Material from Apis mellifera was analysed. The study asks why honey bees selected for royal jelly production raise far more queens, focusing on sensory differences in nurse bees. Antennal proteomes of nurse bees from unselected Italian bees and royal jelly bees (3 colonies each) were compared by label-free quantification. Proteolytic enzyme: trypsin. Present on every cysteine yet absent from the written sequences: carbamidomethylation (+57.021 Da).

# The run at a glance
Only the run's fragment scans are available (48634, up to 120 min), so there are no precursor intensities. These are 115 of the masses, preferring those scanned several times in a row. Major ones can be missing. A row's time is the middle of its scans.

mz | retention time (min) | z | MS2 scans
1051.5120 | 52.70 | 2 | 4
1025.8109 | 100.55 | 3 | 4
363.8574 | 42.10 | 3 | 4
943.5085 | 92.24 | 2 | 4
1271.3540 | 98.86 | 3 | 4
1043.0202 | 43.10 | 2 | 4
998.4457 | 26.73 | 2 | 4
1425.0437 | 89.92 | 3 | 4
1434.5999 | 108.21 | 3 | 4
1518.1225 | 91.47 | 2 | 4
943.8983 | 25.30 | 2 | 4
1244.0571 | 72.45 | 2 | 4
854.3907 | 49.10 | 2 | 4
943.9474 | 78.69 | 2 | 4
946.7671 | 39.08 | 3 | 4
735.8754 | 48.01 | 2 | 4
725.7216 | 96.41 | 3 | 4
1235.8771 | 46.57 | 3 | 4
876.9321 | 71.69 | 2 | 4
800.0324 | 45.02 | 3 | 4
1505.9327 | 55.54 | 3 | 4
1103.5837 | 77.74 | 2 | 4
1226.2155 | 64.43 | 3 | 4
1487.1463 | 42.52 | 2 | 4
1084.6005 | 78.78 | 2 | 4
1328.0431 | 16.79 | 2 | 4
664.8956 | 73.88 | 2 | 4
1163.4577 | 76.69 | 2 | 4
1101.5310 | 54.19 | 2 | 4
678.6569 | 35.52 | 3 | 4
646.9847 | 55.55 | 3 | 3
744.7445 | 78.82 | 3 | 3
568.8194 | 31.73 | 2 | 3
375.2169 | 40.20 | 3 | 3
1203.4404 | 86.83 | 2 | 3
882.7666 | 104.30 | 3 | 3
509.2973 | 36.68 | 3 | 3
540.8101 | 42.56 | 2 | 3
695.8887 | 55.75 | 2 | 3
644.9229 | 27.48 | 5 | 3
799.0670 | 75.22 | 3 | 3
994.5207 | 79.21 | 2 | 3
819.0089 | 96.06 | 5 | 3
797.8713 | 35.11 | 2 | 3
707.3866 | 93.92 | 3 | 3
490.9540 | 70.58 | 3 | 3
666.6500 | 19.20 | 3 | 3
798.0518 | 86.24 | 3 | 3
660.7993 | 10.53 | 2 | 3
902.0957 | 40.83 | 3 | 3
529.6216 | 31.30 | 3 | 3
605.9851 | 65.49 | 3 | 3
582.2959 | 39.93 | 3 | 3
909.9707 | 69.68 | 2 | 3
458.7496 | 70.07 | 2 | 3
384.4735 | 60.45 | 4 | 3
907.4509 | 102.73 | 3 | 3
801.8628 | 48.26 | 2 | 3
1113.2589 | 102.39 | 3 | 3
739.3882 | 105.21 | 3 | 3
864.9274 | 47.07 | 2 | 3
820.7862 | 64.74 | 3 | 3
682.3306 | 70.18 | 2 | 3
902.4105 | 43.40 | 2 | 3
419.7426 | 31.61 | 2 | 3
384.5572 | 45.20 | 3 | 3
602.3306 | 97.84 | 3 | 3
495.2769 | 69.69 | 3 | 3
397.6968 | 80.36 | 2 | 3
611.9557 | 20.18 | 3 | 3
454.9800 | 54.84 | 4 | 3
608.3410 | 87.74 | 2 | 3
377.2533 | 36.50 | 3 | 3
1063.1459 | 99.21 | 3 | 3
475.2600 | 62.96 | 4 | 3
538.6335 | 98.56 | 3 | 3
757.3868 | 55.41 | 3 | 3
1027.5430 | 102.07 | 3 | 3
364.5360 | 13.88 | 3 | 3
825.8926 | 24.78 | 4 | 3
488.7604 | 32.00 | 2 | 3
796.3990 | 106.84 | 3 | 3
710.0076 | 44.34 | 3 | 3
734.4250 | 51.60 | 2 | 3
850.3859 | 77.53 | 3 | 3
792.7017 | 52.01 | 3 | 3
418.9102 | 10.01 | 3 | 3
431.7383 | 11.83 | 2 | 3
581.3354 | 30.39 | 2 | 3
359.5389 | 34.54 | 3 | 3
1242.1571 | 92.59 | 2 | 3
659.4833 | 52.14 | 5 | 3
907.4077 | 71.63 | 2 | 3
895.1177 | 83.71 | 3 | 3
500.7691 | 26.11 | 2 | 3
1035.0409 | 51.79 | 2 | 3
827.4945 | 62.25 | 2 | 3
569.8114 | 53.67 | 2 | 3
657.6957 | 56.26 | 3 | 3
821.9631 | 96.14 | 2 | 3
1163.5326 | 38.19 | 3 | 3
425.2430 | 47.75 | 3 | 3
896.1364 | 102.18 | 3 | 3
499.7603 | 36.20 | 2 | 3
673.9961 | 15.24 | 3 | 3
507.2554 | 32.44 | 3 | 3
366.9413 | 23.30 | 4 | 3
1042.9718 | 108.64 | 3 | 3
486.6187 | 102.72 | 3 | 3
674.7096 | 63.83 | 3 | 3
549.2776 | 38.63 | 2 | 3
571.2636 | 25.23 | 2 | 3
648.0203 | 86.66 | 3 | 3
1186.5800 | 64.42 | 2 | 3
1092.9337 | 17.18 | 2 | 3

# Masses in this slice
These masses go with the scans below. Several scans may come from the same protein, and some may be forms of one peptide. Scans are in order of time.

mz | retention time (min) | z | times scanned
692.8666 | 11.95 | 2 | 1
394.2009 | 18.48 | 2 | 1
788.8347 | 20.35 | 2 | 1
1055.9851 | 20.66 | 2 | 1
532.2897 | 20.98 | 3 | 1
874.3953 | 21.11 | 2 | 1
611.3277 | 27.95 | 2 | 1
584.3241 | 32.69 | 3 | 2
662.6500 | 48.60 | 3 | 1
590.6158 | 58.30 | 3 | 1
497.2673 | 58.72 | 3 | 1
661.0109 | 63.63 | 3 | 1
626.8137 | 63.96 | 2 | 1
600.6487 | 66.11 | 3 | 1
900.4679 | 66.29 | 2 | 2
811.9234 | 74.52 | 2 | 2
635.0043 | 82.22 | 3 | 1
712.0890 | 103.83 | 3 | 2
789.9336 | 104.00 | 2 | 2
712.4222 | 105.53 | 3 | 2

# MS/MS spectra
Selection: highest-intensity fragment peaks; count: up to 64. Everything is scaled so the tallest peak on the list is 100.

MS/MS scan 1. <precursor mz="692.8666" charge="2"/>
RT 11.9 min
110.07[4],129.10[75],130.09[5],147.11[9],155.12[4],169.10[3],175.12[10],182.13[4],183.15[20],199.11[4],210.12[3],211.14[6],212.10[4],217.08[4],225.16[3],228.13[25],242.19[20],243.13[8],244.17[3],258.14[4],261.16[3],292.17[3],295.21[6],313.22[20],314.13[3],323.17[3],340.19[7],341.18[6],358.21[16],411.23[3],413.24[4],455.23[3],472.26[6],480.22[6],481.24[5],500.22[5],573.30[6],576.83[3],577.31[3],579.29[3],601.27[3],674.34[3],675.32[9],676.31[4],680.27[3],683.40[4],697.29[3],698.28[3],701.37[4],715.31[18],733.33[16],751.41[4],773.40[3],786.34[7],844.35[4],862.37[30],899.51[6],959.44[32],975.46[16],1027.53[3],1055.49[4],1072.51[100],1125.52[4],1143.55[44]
Peak annotations: y9 at 1072.51, y1-18 at 129.10, y10 at 1143.55, y7 at 862.37, b3 at 313.22, b2 at 242.19, internal PI-28 at 183.15, internal PIECTN at 715.31, y8 at 975.46, y3 at 358.21, y6 at 733.33, y1 at 147.11, internal IE at 243.13, internal PIE at 340.19, y3-17 at 341.18, y4 at 472.26, internal PI at 211.14, b3-18 at 295.21, y5 at 573.30, y1-17 at 130.09, internal PIEC at 500.22, y9-17 at 1055.49, internal NP at 212.10, y2 at 261.16, internal AP at 169.10, b9 at 1027.53, internal APIE at 411.23, b2-17 at 225.16, internal PIECT at 601.27, y4-17 at 455.23
Peptide matches:
1) LKAPIECTNPNK [99%]

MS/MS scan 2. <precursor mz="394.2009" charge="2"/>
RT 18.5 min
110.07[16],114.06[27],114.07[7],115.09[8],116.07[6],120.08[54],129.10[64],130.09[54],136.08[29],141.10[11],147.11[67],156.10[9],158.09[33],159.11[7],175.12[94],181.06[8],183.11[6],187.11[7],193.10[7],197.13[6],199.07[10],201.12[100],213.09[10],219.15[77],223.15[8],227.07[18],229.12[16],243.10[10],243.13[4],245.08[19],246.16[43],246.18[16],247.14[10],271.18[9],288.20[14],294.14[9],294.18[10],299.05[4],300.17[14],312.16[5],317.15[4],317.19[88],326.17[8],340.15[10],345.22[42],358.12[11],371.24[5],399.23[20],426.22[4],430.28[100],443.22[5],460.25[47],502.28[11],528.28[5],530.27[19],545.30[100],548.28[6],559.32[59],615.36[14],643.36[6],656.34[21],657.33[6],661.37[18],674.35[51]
Peak annotations: y4 at 430.28, y5 at 545.30, y1 at 175.12, y3 at 317.19, y6 at 674.35, y2 at 246.16, y1-17 at 158.09, b1 at 114.06, y6-18 at 656.34, y3-17 at 300.17, b3 at 358.12, b2 at 243.10, y5-17 at 528.28
Peptide matches:
1) (ac)-AEDLAAR [99%]

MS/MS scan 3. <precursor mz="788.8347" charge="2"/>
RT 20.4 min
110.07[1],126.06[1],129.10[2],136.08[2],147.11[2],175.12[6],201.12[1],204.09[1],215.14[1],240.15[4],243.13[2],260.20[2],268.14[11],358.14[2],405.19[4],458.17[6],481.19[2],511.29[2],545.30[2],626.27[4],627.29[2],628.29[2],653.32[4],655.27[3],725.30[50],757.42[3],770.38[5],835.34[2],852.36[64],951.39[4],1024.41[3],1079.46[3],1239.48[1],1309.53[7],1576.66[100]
Peak annotations: precursor at 1576.66, y6 at 852.36, b7 at 725.30, b2 at 268.14, y11 at 1309.53, y1 at 175.12, internal PGMGD at 458.17, y4 at 626.27, a2 at 240.15, b9 at 951.39, b4-17 at 405.19, y8 at 1024.41, b10 at 1079.46, y11^2+ at 655.27, y6-17 at 835.34, Y immonium at 136.08, y3-17 at 481.19, b11 at 1239.48
Peptide matches:
1) (pyro)-QRPGMGDPEQCYR [99%]

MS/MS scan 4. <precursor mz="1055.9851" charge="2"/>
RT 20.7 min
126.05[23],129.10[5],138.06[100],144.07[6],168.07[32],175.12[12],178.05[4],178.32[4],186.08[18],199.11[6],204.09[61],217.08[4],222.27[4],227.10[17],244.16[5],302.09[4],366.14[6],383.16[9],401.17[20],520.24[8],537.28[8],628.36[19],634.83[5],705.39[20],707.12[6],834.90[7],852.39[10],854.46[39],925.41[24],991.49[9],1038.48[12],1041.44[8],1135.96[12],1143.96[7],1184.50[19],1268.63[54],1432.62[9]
Peak annotations: y12 at 1268.63, y8 at 854.46, internal EPSS at 401.17, y6 at 628.36, b10 at 1041.44, y16^2+ at 834.90, y1-18 at 129.10, y12^2+ at 634.83, y2 at 244.16, b2 at 217.08
Peptide matches:
1) SEPEPSSEPTSEPEPISSPK [90%]

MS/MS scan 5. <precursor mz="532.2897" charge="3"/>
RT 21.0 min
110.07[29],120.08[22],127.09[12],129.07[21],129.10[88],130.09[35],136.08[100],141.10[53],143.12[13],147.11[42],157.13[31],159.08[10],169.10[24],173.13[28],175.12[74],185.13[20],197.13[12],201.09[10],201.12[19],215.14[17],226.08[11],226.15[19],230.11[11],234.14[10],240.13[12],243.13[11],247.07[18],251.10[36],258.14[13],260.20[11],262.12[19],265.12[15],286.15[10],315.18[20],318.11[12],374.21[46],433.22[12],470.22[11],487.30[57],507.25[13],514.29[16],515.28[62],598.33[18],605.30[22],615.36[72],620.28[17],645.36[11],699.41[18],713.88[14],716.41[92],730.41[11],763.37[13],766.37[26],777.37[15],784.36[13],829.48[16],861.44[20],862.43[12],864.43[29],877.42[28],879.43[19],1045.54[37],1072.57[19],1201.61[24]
Peak annotations: y6 at 716.41, y1 at 175.12, y5 at 615.36, y4 at 487.30, a2 at 141.10, y3 at 374.21, b7 at 766.37, y10 at 1201.61, b2 at 169.10, b8-18 at 861.44, y9 at 1072.57, y5-17 at 598.33, y7 at 829.48, y12^2+ at 713.88, b8-17 at 862.43, y2-17 at 286.15
Peptide matches:
1) APPKEDQLTQIAQR [99%]

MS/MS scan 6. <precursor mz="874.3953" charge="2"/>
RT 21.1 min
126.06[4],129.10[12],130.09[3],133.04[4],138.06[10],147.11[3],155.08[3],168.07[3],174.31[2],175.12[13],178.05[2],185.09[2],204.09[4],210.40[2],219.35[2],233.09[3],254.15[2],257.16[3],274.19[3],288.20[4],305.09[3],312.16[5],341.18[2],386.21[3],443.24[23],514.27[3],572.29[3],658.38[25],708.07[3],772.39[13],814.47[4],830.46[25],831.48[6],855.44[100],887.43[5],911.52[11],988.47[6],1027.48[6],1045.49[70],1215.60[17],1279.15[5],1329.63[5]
Peak annotations: y10 at 1045.49, y4 at 443.24, y12 at 1215.60, y1 at 175.12, y7 at 772.39, y9 at 988.47, y10-18 at 1027.48, y8 at 887.43, y13 at 1329.63, a2 at 233.09, y5 at 572.29, y3 at 386.21
Peptide matches:
1) EMTGNGIGTDTVEGPNR [90%]

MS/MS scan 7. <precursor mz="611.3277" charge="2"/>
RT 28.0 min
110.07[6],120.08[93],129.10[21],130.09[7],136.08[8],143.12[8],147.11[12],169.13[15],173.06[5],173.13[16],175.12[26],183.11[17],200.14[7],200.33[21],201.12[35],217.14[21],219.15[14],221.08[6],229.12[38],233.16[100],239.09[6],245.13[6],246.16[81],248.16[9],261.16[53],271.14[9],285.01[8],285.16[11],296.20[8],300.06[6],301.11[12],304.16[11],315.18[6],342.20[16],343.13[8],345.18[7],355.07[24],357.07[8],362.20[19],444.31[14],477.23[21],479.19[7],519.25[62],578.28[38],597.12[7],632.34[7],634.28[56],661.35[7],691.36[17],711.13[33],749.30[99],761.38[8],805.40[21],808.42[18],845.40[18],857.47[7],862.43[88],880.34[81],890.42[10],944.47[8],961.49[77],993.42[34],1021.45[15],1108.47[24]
Peak annotations: a2 at 233.16, F immonium at 120.08, y8 at 862.43, y9 at 961.49, b2 at 261.16, y5 at 578.28, y4 at 477.23, y1-18 at 129.10, y7 at 805.40, y3 at 362.20, y8-17 at 845.40, y6 at 691.36, y1 at 147.11, internal GNL at 285.16, internal VGN at 271.14, y2 at 248.16, y9-17 at 944.47, y3-17 at 345.18, y1-17 at 130.09
Peptide matches:
1) IFVGNLTDNTK [99%]
Likely co-fragmented peptide: LDLMDDGTDAR [z=2] - y1 at 175.12, b2 at 229.12, y2 at 246.16, b3 at 342.20, y5 at 519.25, y6 at 634.28, y7 at 749.30, y8 at 880.34

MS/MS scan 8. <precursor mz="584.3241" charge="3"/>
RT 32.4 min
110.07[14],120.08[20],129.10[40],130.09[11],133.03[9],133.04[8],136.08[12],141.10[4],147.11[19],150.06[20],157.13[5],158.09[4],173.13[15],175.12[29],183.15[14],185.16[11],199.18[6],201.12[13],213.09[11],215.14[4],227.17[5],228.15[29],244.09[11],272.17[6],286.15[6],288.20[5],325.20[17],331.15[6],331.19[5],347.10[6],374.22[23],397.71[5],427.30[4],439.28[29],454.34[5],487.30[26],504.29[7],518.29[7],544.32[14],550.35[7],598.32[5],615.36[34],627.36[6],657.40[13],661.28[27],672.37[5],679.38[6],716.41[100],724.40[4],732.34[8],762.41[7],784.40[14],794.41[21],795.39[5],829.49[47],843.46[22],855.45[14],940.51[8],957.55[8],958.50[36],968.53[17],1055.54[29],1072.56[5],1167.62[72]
Compared with scan 5, the neutral mass is about 156.10 Da heavier. The peaks in common include that scan's y1, y3, y4, y5, y6, y7 and y9. Shifted by that mass: that scan's b2 to 325.20 (b3 here).
Peak annotations: y6 at 716.41, y7 at 829.49, y5 at 615.36, b2 at 228.15, y1 at 175.12, y9-17 at 1055.54, y4 at 487.30, y3 at 374.22, b7 at 794.41, b3 at 325.20, internal DQ at 244.09, y8-17 at 940.51, y8 at 957.55, b5 at 550.35, b9^2+ at 518.29, y13^2+ at 762.41, b6 at 679.38, y2-17 at 286.15, b7^2+ at 397.71, y9 at 1072.56, b6-18^2+ at 331.19, y5-17 at 598.32, y1-17 at 158.09, internal LT at 215.14
Peptide matches:
1) RAPPKEDQLTQIAQR [99%]

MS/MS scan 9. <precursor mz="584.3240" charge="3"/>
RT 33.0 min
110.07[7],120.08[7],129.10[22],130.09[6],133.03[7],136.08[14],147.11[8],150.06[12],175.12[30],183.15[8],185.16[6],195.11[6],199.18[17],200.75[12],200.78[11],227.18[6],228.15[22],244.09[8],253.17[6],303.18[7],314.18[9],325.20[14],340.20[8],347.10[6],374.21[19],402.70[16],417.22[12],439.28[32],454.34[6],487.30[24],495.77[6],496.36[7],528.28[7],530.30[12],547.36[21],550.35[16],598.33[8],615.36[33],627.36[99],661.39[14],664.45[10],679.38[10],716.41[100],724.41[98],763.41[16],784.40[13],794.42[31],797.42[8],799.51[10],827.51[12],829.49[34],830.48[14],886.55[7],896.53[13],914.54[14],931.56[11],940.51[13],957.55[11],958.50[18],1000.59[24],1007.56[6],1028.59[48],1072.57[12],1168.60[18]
Same precursor as scan 8. Recurring here: that scan's y1, y3, y4, y5, y6, y7, y8 and y9.
Peak annotations: y6 at 716.41, y7 at 829.49, y5 at 615.36, b7 at 794.42, y1 at 175.12, y4 at 487.30, b2 at 228.15, y3 at 374.21, b5 at 550.35, b3 at 325.20, y8-17 at 940.51, y9 at 1072.57, y8 at 957.55, b6 at 679.38, y5-17 at 598.33, b6^2+ at 340.20, y2 at 303.18, y9-17^2+ at 528.28
Peptide matches:
1) RAPPKEDQLTQIAQR [99%]
Likely co-fragmented peptide: IIIRPAYSNPPINGAR [z=3] - b2 at 227.18, y4 at 417.22, b4 at 496.36, y5 at 530.30, y6 at 627.36, b6 at 664.45, y7 at 724.41, b7 at 827.51, b9 at 1028.59

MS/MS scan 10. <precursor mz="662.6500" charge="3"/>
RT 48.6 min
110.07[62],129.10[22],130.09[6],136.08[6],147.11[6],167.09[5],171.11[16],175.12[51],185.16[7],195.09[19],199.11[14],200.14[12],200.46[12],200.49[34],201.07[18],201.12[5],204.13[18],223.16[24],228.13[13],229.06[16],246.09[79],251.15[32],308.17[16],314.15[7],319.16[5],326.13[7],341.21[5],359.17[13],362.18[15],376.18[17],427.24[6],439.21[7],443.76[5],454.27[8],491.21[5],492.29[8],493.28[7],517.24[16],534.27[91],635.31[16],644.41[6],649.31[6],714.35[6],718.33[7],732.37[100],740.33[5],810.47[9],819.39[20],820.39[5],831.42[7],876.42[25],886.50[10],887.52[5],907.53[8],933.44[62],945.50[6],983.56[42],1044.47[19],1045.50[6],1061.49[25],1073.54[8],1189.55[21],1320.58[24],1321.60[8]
Peak annotations: y6 at 732.37, y4 at 534.27, b2 at 246.09, H immonium at 110.07, y9 at 933.44, y1 at 175.12, y8 at 876.42, y10 at 1061.49, y12 at 1320.58, y11 at 1189.55, y7 at 819.39, internal GH at 195.09, y10-17 at 1044.47, y5 at 635.31, y4-17 at 517.24, b2-17 at 229.06, internal IG at 171.11, internal IGH at 308.17, internal PT at 199.11, internal NI at 228.13, b3 at 359.17, internal NI-28 at 200.14, internal GHM at 326.13, b14-17^2+ at 718.33, internal IGHM at 439.21, y6-18 at 714.35, b6-17 at 649.31, internal GH-28 at 167.09, internal NII at 341.21
Peptide matches:
1) MNIIGHMQQGGSPTPFDR [99%]

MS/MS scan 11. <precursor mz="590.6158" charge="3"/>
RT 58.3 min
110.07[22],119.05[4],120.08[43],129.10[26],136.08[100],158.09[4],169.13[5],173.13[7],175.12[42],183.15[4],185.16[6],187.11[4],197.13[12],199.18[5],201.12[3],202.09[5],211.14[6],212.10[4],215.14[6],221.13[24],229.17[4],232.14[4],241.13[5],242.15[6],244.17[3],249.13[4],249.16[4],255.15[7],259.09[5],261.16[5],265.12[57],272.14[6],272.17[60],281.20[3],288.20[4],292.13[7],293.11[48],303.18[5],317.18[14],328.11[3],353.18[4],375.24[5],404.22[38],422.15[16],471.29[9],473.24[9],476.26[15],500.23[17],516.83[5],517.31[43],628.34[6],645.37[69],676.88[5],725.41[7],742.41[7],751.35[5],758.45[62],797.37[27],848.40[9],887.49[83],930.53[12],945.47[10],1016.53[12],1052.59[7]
Peak annotations: y1 at 175.12, b4 at 500.23, y9 at 945.47, y9^2+ at 473.24, y8 at 848.40, b2 at 272.14, y7 at 751.35, y1-17 at 158.09
Peptide matches:
1) RDPMPPMPPLGMGSMR [90%]

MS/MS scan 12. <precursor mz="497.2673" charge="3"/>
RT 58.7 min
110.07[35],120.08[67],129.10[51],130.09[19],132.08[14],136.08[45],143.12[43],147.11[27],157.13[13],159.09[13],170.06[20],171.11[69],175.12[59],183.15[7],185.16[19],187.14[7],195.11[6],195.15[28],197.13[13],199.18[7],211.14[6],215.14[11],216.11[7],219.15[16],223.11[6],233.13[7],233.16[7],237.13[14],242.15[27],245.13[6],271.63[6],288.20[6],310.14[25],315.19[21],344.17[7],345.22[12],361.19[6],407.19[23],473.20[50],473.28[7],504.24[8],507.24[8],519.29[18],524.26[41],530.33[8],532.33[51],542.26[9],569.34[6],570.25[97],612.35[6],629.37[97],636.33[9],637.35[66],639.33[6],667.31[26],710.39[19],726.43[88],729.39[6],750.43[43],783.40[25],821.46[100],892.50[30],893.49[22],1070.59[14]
Peak annotations: y5 at 629.37, b5 at 570.25, y6 at 726.43, F immonium at 120.08, y1 at 175.12, y4 at 532.33, b4 at 473.20, Y immonium at 136.08, b6 at 667.31, y5^2+ at 315.19, a5 at 542.26, y2 at 288.20, y5-17 at 612.35
Peptide matches:
1) DPYPPPPPPPFLR [98%]

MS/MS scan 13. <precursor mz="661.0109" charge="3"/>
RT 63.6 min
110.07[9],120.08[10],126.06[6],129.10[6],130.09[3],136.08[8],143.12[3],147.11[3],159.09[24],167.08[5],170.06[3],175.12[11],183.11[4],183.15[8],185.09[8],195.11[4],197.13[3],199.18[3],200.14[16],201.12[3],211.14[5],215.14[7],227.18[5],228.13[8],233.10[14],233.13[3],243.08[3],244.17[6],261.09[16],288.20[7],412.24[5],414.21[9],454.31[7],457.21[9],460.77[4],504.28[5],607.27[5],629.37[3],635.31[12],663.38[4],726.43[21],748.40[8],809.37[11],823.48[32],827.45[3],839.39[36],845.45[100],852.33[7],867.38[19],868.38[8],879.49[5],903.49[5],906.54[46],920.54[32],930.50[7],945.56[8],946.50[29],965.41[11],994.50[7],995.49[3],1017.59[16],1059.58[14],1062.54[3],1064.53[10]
Against scan 12, this peptide measures about 491.23 Da heavier. Shared peaks include scan 12's y1, y2, y5 and y6.
Peak annotations: a7 at 839.39, y8 at 920.54, y7 at 823.48, y6 at 726.43, b7 at 867.38, y9 at 1017.59, y1 at 175.12, F immonium at 120.08, Y immonium at 136.08, y2 at 288.20, y7^2+ at 412.24, b5 at 607.27, y8^2+ at 460.77, y5 at 629.37
Peptide matches:
1) MFGRDPYPPPPPPPFLR [99%]

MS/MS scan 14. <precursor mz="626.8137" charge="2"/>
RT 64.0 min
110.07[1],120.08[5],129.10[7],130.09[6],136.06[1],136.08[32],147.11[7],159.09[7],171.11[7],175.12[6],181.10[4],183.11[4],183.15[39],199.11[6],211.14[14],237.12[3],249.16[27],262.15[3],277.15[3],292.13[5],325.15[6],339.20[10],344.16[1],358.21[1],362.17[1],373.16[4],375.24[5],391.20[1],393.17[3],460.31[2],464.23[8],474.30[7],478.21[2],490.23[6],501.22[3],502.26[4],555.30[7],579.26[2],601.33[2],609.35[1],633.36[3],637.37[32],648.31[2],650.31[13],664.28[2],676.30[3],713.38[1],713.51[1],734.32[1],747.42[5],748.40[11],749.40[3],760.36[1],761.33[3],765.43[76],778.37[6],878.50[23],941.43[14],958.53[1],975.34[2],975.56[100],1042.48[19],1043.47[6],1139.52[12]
Peak annotations: a2 at 183.15, Y immonium at 136.08, y7 at 1042.48, y6 at 941.43, b2 at 211.14, y4 at 650.31, y8 at 1139.52, y3 at 464.23, y1 at 147.11, W immonium at 159.09, y1-18 at 129.10, y5 at 778.37, y1-17 at 130.09, internal PTYQ at 490.23, internal PTYQW at 676.30, internal TYQ at 393.17, internal QWW at 501.22, internal TYQW at 579.26, internal YQW at 478.21, internal YQWW at 664.28, internal PTY-18 at 344.16, internal PTY at 362.17
Peptide matches:
1) IPTYQWWMK [99%]

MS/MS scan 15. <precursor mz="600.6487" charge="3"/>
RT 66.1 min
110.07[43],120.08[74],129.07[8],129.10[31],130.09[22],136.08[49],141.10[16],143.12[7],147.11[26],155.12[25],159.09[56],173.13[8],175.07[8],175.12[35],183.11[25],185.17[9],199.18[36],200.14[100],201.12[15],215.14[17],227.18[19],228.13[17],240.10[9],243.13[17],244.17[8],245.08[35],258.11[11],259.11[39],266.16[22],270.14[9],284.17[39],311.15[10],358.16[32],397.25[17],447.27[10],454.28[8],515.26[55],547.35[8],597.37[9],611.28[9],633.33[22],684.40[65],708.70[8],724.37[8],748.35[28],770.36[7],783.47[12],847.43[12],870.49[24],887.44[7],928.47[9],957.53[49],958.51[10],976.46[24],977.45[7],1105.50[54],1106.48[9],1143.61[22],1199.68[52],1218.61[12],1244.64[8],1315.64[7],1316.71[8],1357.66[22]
Peak annotations: a2 at 200.14, y6 at 684.40, W immonium at 159.09, y9 at 957.53, H immonium at 110.07, y2 at 284.17, y1-18 at 129.10, y1 at 147.11, y8 at 870.49, y10 at 1143.61, y2-18 at 266.16, y1-17 at 130.09, y3 at 397.25, b2 at 228.13, y7 at 783.47, y5 at 597.37, y11 at 1244.64
Peptide matches:
1) NIQEATWSSVSSIIHK [99%]

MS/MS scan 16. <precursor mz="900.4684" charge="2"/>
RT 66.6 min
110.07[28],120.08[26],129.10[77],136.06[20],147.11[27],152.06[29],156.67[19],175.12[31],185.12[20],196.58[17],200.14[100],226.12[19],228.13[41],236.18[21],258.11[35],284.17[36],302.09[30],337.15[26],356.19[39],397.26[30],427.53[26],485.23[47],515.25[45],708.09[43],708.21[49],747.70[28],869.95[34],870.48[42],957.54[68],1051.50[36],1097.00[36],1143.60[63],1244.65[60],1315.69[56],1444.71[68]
The same neutral mass as scan 15, at another charge. Shared peaks include that scan's b2, y1, y2, y3, y9, y10 and y11.
Peak annotations: a2 at 200.14, y1-18 at 129.10, y13 at 1444.71, y9 at 957.54, y10 at 1143.60, y11 at 1244.65, y12 at 1315.69, b4 at 485.23, b2 at 228.13, b3 at 356.19, y2 at 284.17, internal QE at 258.11, y3 at 397.26, H immonium at 110.07, y1 at 147.11
Peptide matches:
1) NIQEATWSSVSSIIHK [99%]

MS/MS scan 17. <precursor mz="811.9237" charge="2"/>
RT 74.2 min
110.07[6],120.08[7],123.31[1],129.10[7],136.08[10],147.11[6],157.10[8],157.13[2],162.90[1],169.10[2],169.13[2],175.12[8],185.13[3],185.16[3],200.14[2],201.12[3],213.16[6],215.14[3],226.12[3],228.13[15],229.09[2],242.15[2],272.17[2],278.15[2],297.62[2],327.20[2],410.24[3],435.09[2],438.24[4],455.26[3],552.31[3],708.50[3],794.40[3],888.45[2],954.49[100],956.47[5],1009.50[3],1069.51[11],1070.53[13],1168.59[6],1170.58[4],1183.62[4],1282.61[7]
Peak annotations: y7 at 954.49, b3 at 228.13, y8 at 1069.51, Y immonium at 136.08, b2 at 157.10, y1 at 175.12, a2 at 129.10, F immonium at 120.08, y9 at 1168.59, b5-17 at 438.24, b11-18 at 1170.58, b5 at 455.26, internal PQ at 226.12, internal AL at 185.13, internal LNV at 327.20, internal AL-28 at 157.13, internal GAL at 242.15, a3 at 200.14
Peptide matches:
1) VGALNVDPQYMFIR [99%]

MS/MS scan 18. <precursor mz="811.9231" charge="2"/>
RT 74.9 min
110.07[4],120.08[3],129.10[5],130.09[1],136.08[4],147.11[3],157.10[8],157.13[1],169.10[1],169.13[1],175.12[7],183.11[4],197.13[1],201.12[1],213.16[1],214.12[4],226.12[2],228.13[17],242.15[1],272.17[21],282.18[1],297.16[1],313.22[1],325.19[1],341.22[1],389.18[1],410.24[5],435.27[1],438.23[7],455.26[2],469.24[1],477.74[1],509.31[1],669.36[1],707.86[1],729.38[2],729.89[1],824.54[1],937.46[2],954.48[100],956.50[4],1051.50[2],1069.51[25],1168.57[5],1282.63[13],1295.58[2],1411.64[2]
The same precursor as scan 17. Shared peaks include that scan's b2, b3, b5, y1, y7, y8 and y9.
Peak annotations: y7 at 954.48, y8 at 1069.51, b3 at 228.13, y10 at 1282.63, b2 at 157.10, y1 at 175.12, b5-17 at 438.23, y9 at 1168.57, a2 at 129.10, internal NV at 214.12, Y immonium at 136.08, F immonium at 120.08, y8-18 at 1051.50, y7-17 at 937.46, b5 at 455.26, internal PQ at 226.12, y5 at 729.38, a4 at 313.22, y7-17^2+ at 469.24, b4 at 341.22, internal PQY at 389.18, y7^2+ at 477.74, internal GAL at 242.15, b7 at 669.36, y3 at 435.27
Peptide matches:
1) VGALNVDPQYMFIR [99%]

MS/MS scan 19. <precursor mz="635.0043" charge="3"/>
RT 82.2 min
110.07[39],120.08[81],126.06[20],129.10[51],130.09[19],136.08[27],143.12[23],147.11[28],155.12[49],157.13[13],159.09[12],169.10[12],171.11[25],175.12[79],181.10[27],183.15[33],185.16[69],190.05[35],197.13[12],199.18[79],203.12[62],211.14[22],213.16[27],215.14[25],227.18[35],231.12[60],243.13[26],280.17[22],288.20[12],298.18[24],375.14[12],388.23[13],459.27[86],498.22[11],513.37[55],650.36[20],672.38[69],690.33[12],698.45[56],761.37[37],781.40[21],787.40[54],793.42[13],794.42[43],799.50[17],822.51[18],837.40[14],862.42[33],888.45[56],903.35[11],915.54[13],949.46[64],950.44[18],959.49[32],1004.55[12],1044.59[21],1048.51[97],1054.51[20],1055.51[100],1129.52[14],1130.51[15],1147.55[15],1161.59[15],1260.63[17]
Peak annotations: y9 at 1048.51, y1 at 175.12, a2 at 199.18, y8 at 949.46, H immonium at 110.07, y6 at 761.37, b2 at 227.18, y7 at 862.42, Y immonium at 136.08, y10 at 1161.59, y5 at 690.33
Peptide matches:
1) IIESIDAIVSTAYSHQR [98%]

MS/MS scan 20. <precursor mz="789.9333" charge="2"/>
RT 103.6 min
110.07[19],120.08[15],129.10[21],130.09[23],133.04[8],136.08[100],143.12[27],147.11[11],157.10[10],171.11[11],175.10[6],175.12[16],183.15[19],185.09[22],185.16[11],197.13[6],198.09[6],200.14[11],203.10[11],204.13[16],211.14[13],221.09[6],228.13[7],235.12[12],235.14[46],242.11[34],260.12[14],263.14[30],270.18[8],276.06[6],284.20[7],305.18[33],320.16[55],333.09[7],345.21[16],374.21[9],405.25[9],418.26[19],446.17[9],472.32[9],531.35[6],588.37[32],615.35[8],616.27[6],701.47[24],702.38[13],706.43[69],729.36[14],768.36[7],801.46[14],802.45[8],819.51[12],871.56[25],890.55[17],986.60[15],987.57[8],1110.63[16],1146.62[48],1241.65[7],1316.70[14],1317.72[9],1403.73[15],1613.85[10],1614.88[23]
Peak annotations: Y immonium at 136.08, b3 at 320.16, y11 at 1146.62, a2 at 235.14, y3 at 305.18, y6 at 588.37, b2 at 263.14, internal GI-28 at 143.12, y9 at 871.56, y1-17 at 130.09, y1-18 at 129.10, y4 at 418.26, y2 at 204.13, y10 at 986.60, internal GI at 171.11, y1 at 147.11, internal GICD at 446.17, C(cam) immonium at 133.04, internal CDG at 333.09, internal GIL at 284.20, internal YG at 221.09, internal CD at 276.06, y5 at 531.35
Peptide matches:
1) VYGICDGILGLITGK [99%]
Likely co-fragmented peptide: TTGIVLDSGDGVSHTVPIYEGYALPHAILR [z=4] - b2 at 203.10, b3 at 260.12, y4 at 472.32, y6 at 706.43, y10 at 1110.63

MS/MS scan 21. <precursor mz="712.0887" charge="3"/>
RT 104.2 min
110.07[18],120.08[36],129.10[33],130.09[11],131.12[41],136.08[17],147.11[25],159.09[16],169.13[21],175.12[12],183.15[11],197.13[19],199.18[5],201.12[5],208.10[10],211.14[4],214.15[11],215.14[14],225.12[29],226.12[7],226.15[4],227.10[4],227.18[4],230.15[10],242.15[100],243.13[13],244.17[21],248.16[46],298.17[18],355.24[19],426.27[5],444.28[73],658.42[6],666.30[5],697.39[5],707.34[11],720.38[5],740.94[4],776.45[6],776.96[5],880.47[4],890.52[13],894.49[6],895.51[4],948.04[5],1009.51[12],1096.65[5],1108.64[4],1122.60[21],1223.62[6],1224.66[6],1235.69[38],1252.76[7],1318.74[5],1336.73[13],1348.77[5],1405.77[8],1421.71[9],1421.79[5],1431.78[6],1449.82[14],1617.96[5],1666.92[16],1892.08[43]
Peak annotations: b2 at 242.15, y4 at 444.28, y2 at 248.16, y1-18 at 129.10, b2-17 at 225.12, y1 at 147.11, b3 at 355.24, internal TPV at 298.17, y15 at 1666.92, y16^2+ at 890.52, y1-17 at 130.09, a2 at 214.15, y2-18 at 230.15, y11 at 1252.76, y6 at 658.42, y14^2+ at 776.45, y4-18 at 426.27, y10 at 1096.65, y13^2+ at 740.94
Peptide matches:
1) LQILDALDRPLIDLTPVTK [99%]

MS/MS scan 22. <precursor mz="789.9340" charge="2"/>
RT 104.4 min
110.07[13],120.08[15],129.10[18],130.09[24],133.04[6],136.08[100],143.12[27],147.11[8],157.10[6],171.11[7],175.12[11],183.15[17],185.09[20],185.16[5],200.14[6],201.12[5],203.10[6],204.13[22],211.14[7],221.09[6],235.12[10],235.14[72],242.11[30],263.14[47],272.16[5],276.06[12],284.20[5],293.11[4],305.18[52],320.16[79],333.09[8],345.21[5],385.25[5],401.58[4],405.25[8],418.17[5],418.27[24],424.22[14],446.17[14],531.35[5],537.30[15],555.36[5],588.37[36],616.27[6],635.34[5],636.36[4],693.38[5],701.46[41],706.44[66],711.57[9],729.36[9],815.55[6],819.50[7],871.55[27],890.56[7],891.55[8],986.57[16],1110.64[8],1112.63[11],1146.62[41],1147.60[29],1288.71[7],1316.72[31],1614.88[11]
Same precursor as scan 20. Recurring here: scan 20's y2, y3, y4, y5, y6, y9, y10 and y11.
Peak annotations: Y immonium at 136.08, b3 at 320.16, a2 at 235.14, y3 at 305.18, b2 at 263.14, y7 at 701.46, y11 at 1146.62, y6 at 588.37, y13 at 1316.72, internal GI-28 at 143.12, y9 at 871.55, y4 at 418.27, y1-17 at 130.09, y2 at 204.13, y1-18 at 129.10, y10 at 986.57, internal GICD at 446.17, internal CD at 276.06, internal CDG at 333.09, y1 at 147.11, internal GI at 171.11, C(cam) immonium at 133.04, internal YG at 221.09, internal ITG at 272.16, internal GIL at 284.20, y5 at 531.35, internal GLIT at 385.25
Peptide matches:
1) VYGICDGILGLITGK [99%]

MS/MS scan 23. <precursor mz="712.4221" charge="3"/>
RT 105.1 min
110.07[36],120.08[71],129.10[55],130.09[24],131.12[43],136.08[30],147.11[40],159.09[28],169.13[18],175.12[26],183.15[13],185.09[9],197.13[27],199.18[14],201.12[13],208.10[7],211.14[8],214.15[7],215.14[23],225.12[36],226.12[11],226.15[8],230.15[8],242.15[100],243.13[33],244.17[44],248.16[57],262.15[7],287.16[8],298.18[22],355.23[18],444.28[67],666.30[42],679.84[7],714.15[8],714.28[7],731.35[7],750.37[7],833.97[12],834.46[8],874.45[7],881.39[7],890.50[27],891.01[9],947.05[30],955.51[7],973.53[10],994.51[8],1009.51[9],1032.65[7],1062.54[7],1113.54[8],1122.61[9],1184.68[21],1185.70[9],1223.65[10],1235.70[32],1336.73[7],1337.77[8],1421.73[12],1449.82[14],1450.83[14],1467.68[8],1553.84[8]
Peak annotations: b2 at 242.15, y4 at 444.28, y2 at 248.16, y1-18 at 129.10, y1 at 147.11, b2-17 at 225.12, y17^2+ at 947.05, y1-17 at 130.09, internal TPV at 298.18, b3 at 355.23, y15^2+ at 833.97, y2-18 at 230.15, a2 at 214.15
Peptide matches:
1) LQILDALDRPLIDLTPVTK as its M+1 isotope [90%]

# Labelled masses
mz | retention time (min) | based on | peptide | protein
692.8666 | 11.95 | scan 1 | LKAPIECTNPNK | ATP-dependent 6-phosphofructokinase (A0A7M7MPG4)
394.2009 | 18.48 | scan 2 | (ac)-AEDLAAR | ATP-dependent 6-phosphofructokinase (A0A7M7MPG4)
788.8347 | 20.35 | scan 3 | (pyro)-QRPGMGDPEQCYR | RNA-binding protein lark isoform X1 (A0A7M7SRP1)
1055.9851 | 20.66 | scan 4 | SEPEPSSEPTSEPEPISSPK | Uncharacterized protein LOC410725 isoform X1 (A0A7M7H4W5)
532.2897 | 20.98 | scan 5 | APPKEDQLTQIAQR | ATP-dependent 6-phosphofructokinase (A0A7M7MPG4)
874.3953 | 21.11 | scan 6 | EMTGNGIGTDTVEGPNR | Uncharacterized protein LOC410725 isoform X1 (A0A7M7H4W5)
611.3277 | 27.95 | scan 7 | IFVGNLTDNTK | RNA-binding protein lark isoform X1 (A0A7M7SRP1)
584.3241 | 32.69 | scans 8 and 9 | RAPPKEDQLTQIAQR | ATP-dependent 6-phosphofructokinase (A0A7M7MPG4)
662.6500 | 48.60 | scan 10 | MNIIGHMQQGGSPTPFDR | ATP-dependent 6-phosphofructokinase (A0A7M7MPG4)
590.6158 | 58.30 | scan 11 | RDPMPPMPPLGMGSMR | RNA-binding protein lark isoform X1 (A0A7M7SRP1)
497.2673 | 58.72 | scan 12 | DPYPPPPPPPFLR | RNA-binding protein lark isoform X1 (A0A7M7SRP1)
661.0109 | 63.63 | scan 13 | MFGRDPYPPPPPPPFLR | RNA-binding protein lark isoform X1 (A0A7M7SRP1)
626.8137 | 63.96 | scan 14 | IPTYQWWMK | ATP-dependent 6-phosphofructokinase (A0A7M7MPG4)
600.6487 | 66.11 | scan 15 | NIQEATWSSVSSIIHK | ATP-dependent 6-phosphofructokinase (A0A7M7MPG4)
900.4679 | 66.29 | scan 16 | NIQEATWSSVSSIIHK | ATP-dependent 6-phosphofructokinase (A0A7M7MPG4)
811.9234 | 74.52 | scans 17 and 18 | VGALNVDPQYMFIR | Uncharacterized protein LOC410725 isoform X1 (A0A7M7H4W5)
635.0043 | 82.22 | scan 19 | IIESIDAIVSTAYSHQR | ATP-dependent 6-phosphofructokinase (A0A7M7MPG4)
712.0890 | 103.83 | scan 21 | LQILDALDRPLIDLTPVTK | Uncharacterized protein LOC410725 isoform X1 (A0A7M7H4W5)
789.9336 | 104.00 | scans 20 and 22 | VYGICDGILGLITGK | ATP-dependent 6-phosphofructokinase (A0A7M7MPG4)
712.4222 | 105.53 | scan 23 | LQILDALDRPLIDLTPVTK as its M+1 isotope | Uncharacterized protein LOC410725 isoform X1 (A0A7M7H4W5)

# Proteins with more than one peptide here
- Scans 1, 2, 5, 8, 9, 10, 14, 15, 16, 19, 20 and 22: 9 peptides of ATP-dependent 6-phosphofructokinase (LOC724724, A0A7M7MPG4). These scans cover residues 79-85, 144-159, 265-281, 471-482, 534-548, 572-586, 758-775 and 839-847 of its 882 residues.
- Scans 3, 7, 11, 12 and 13: 5 peptides of RNA-binding protein lark isoform X1 (LOC551446, A0A7M7SRP1). These scans cover residues 91-101, 163-175, 204-220 and 282-297 of its 341 residues.
- Scans 4, 6, 17, 18, 21 and 23: 4 peptides of Uncharacterized protein LOC410725 isoform X1 (LOC410725, A0A7M7H4W5). These scans cover residues 87-105, 535-554, 1012-1025 and 1130-1146 of its 1231 residues.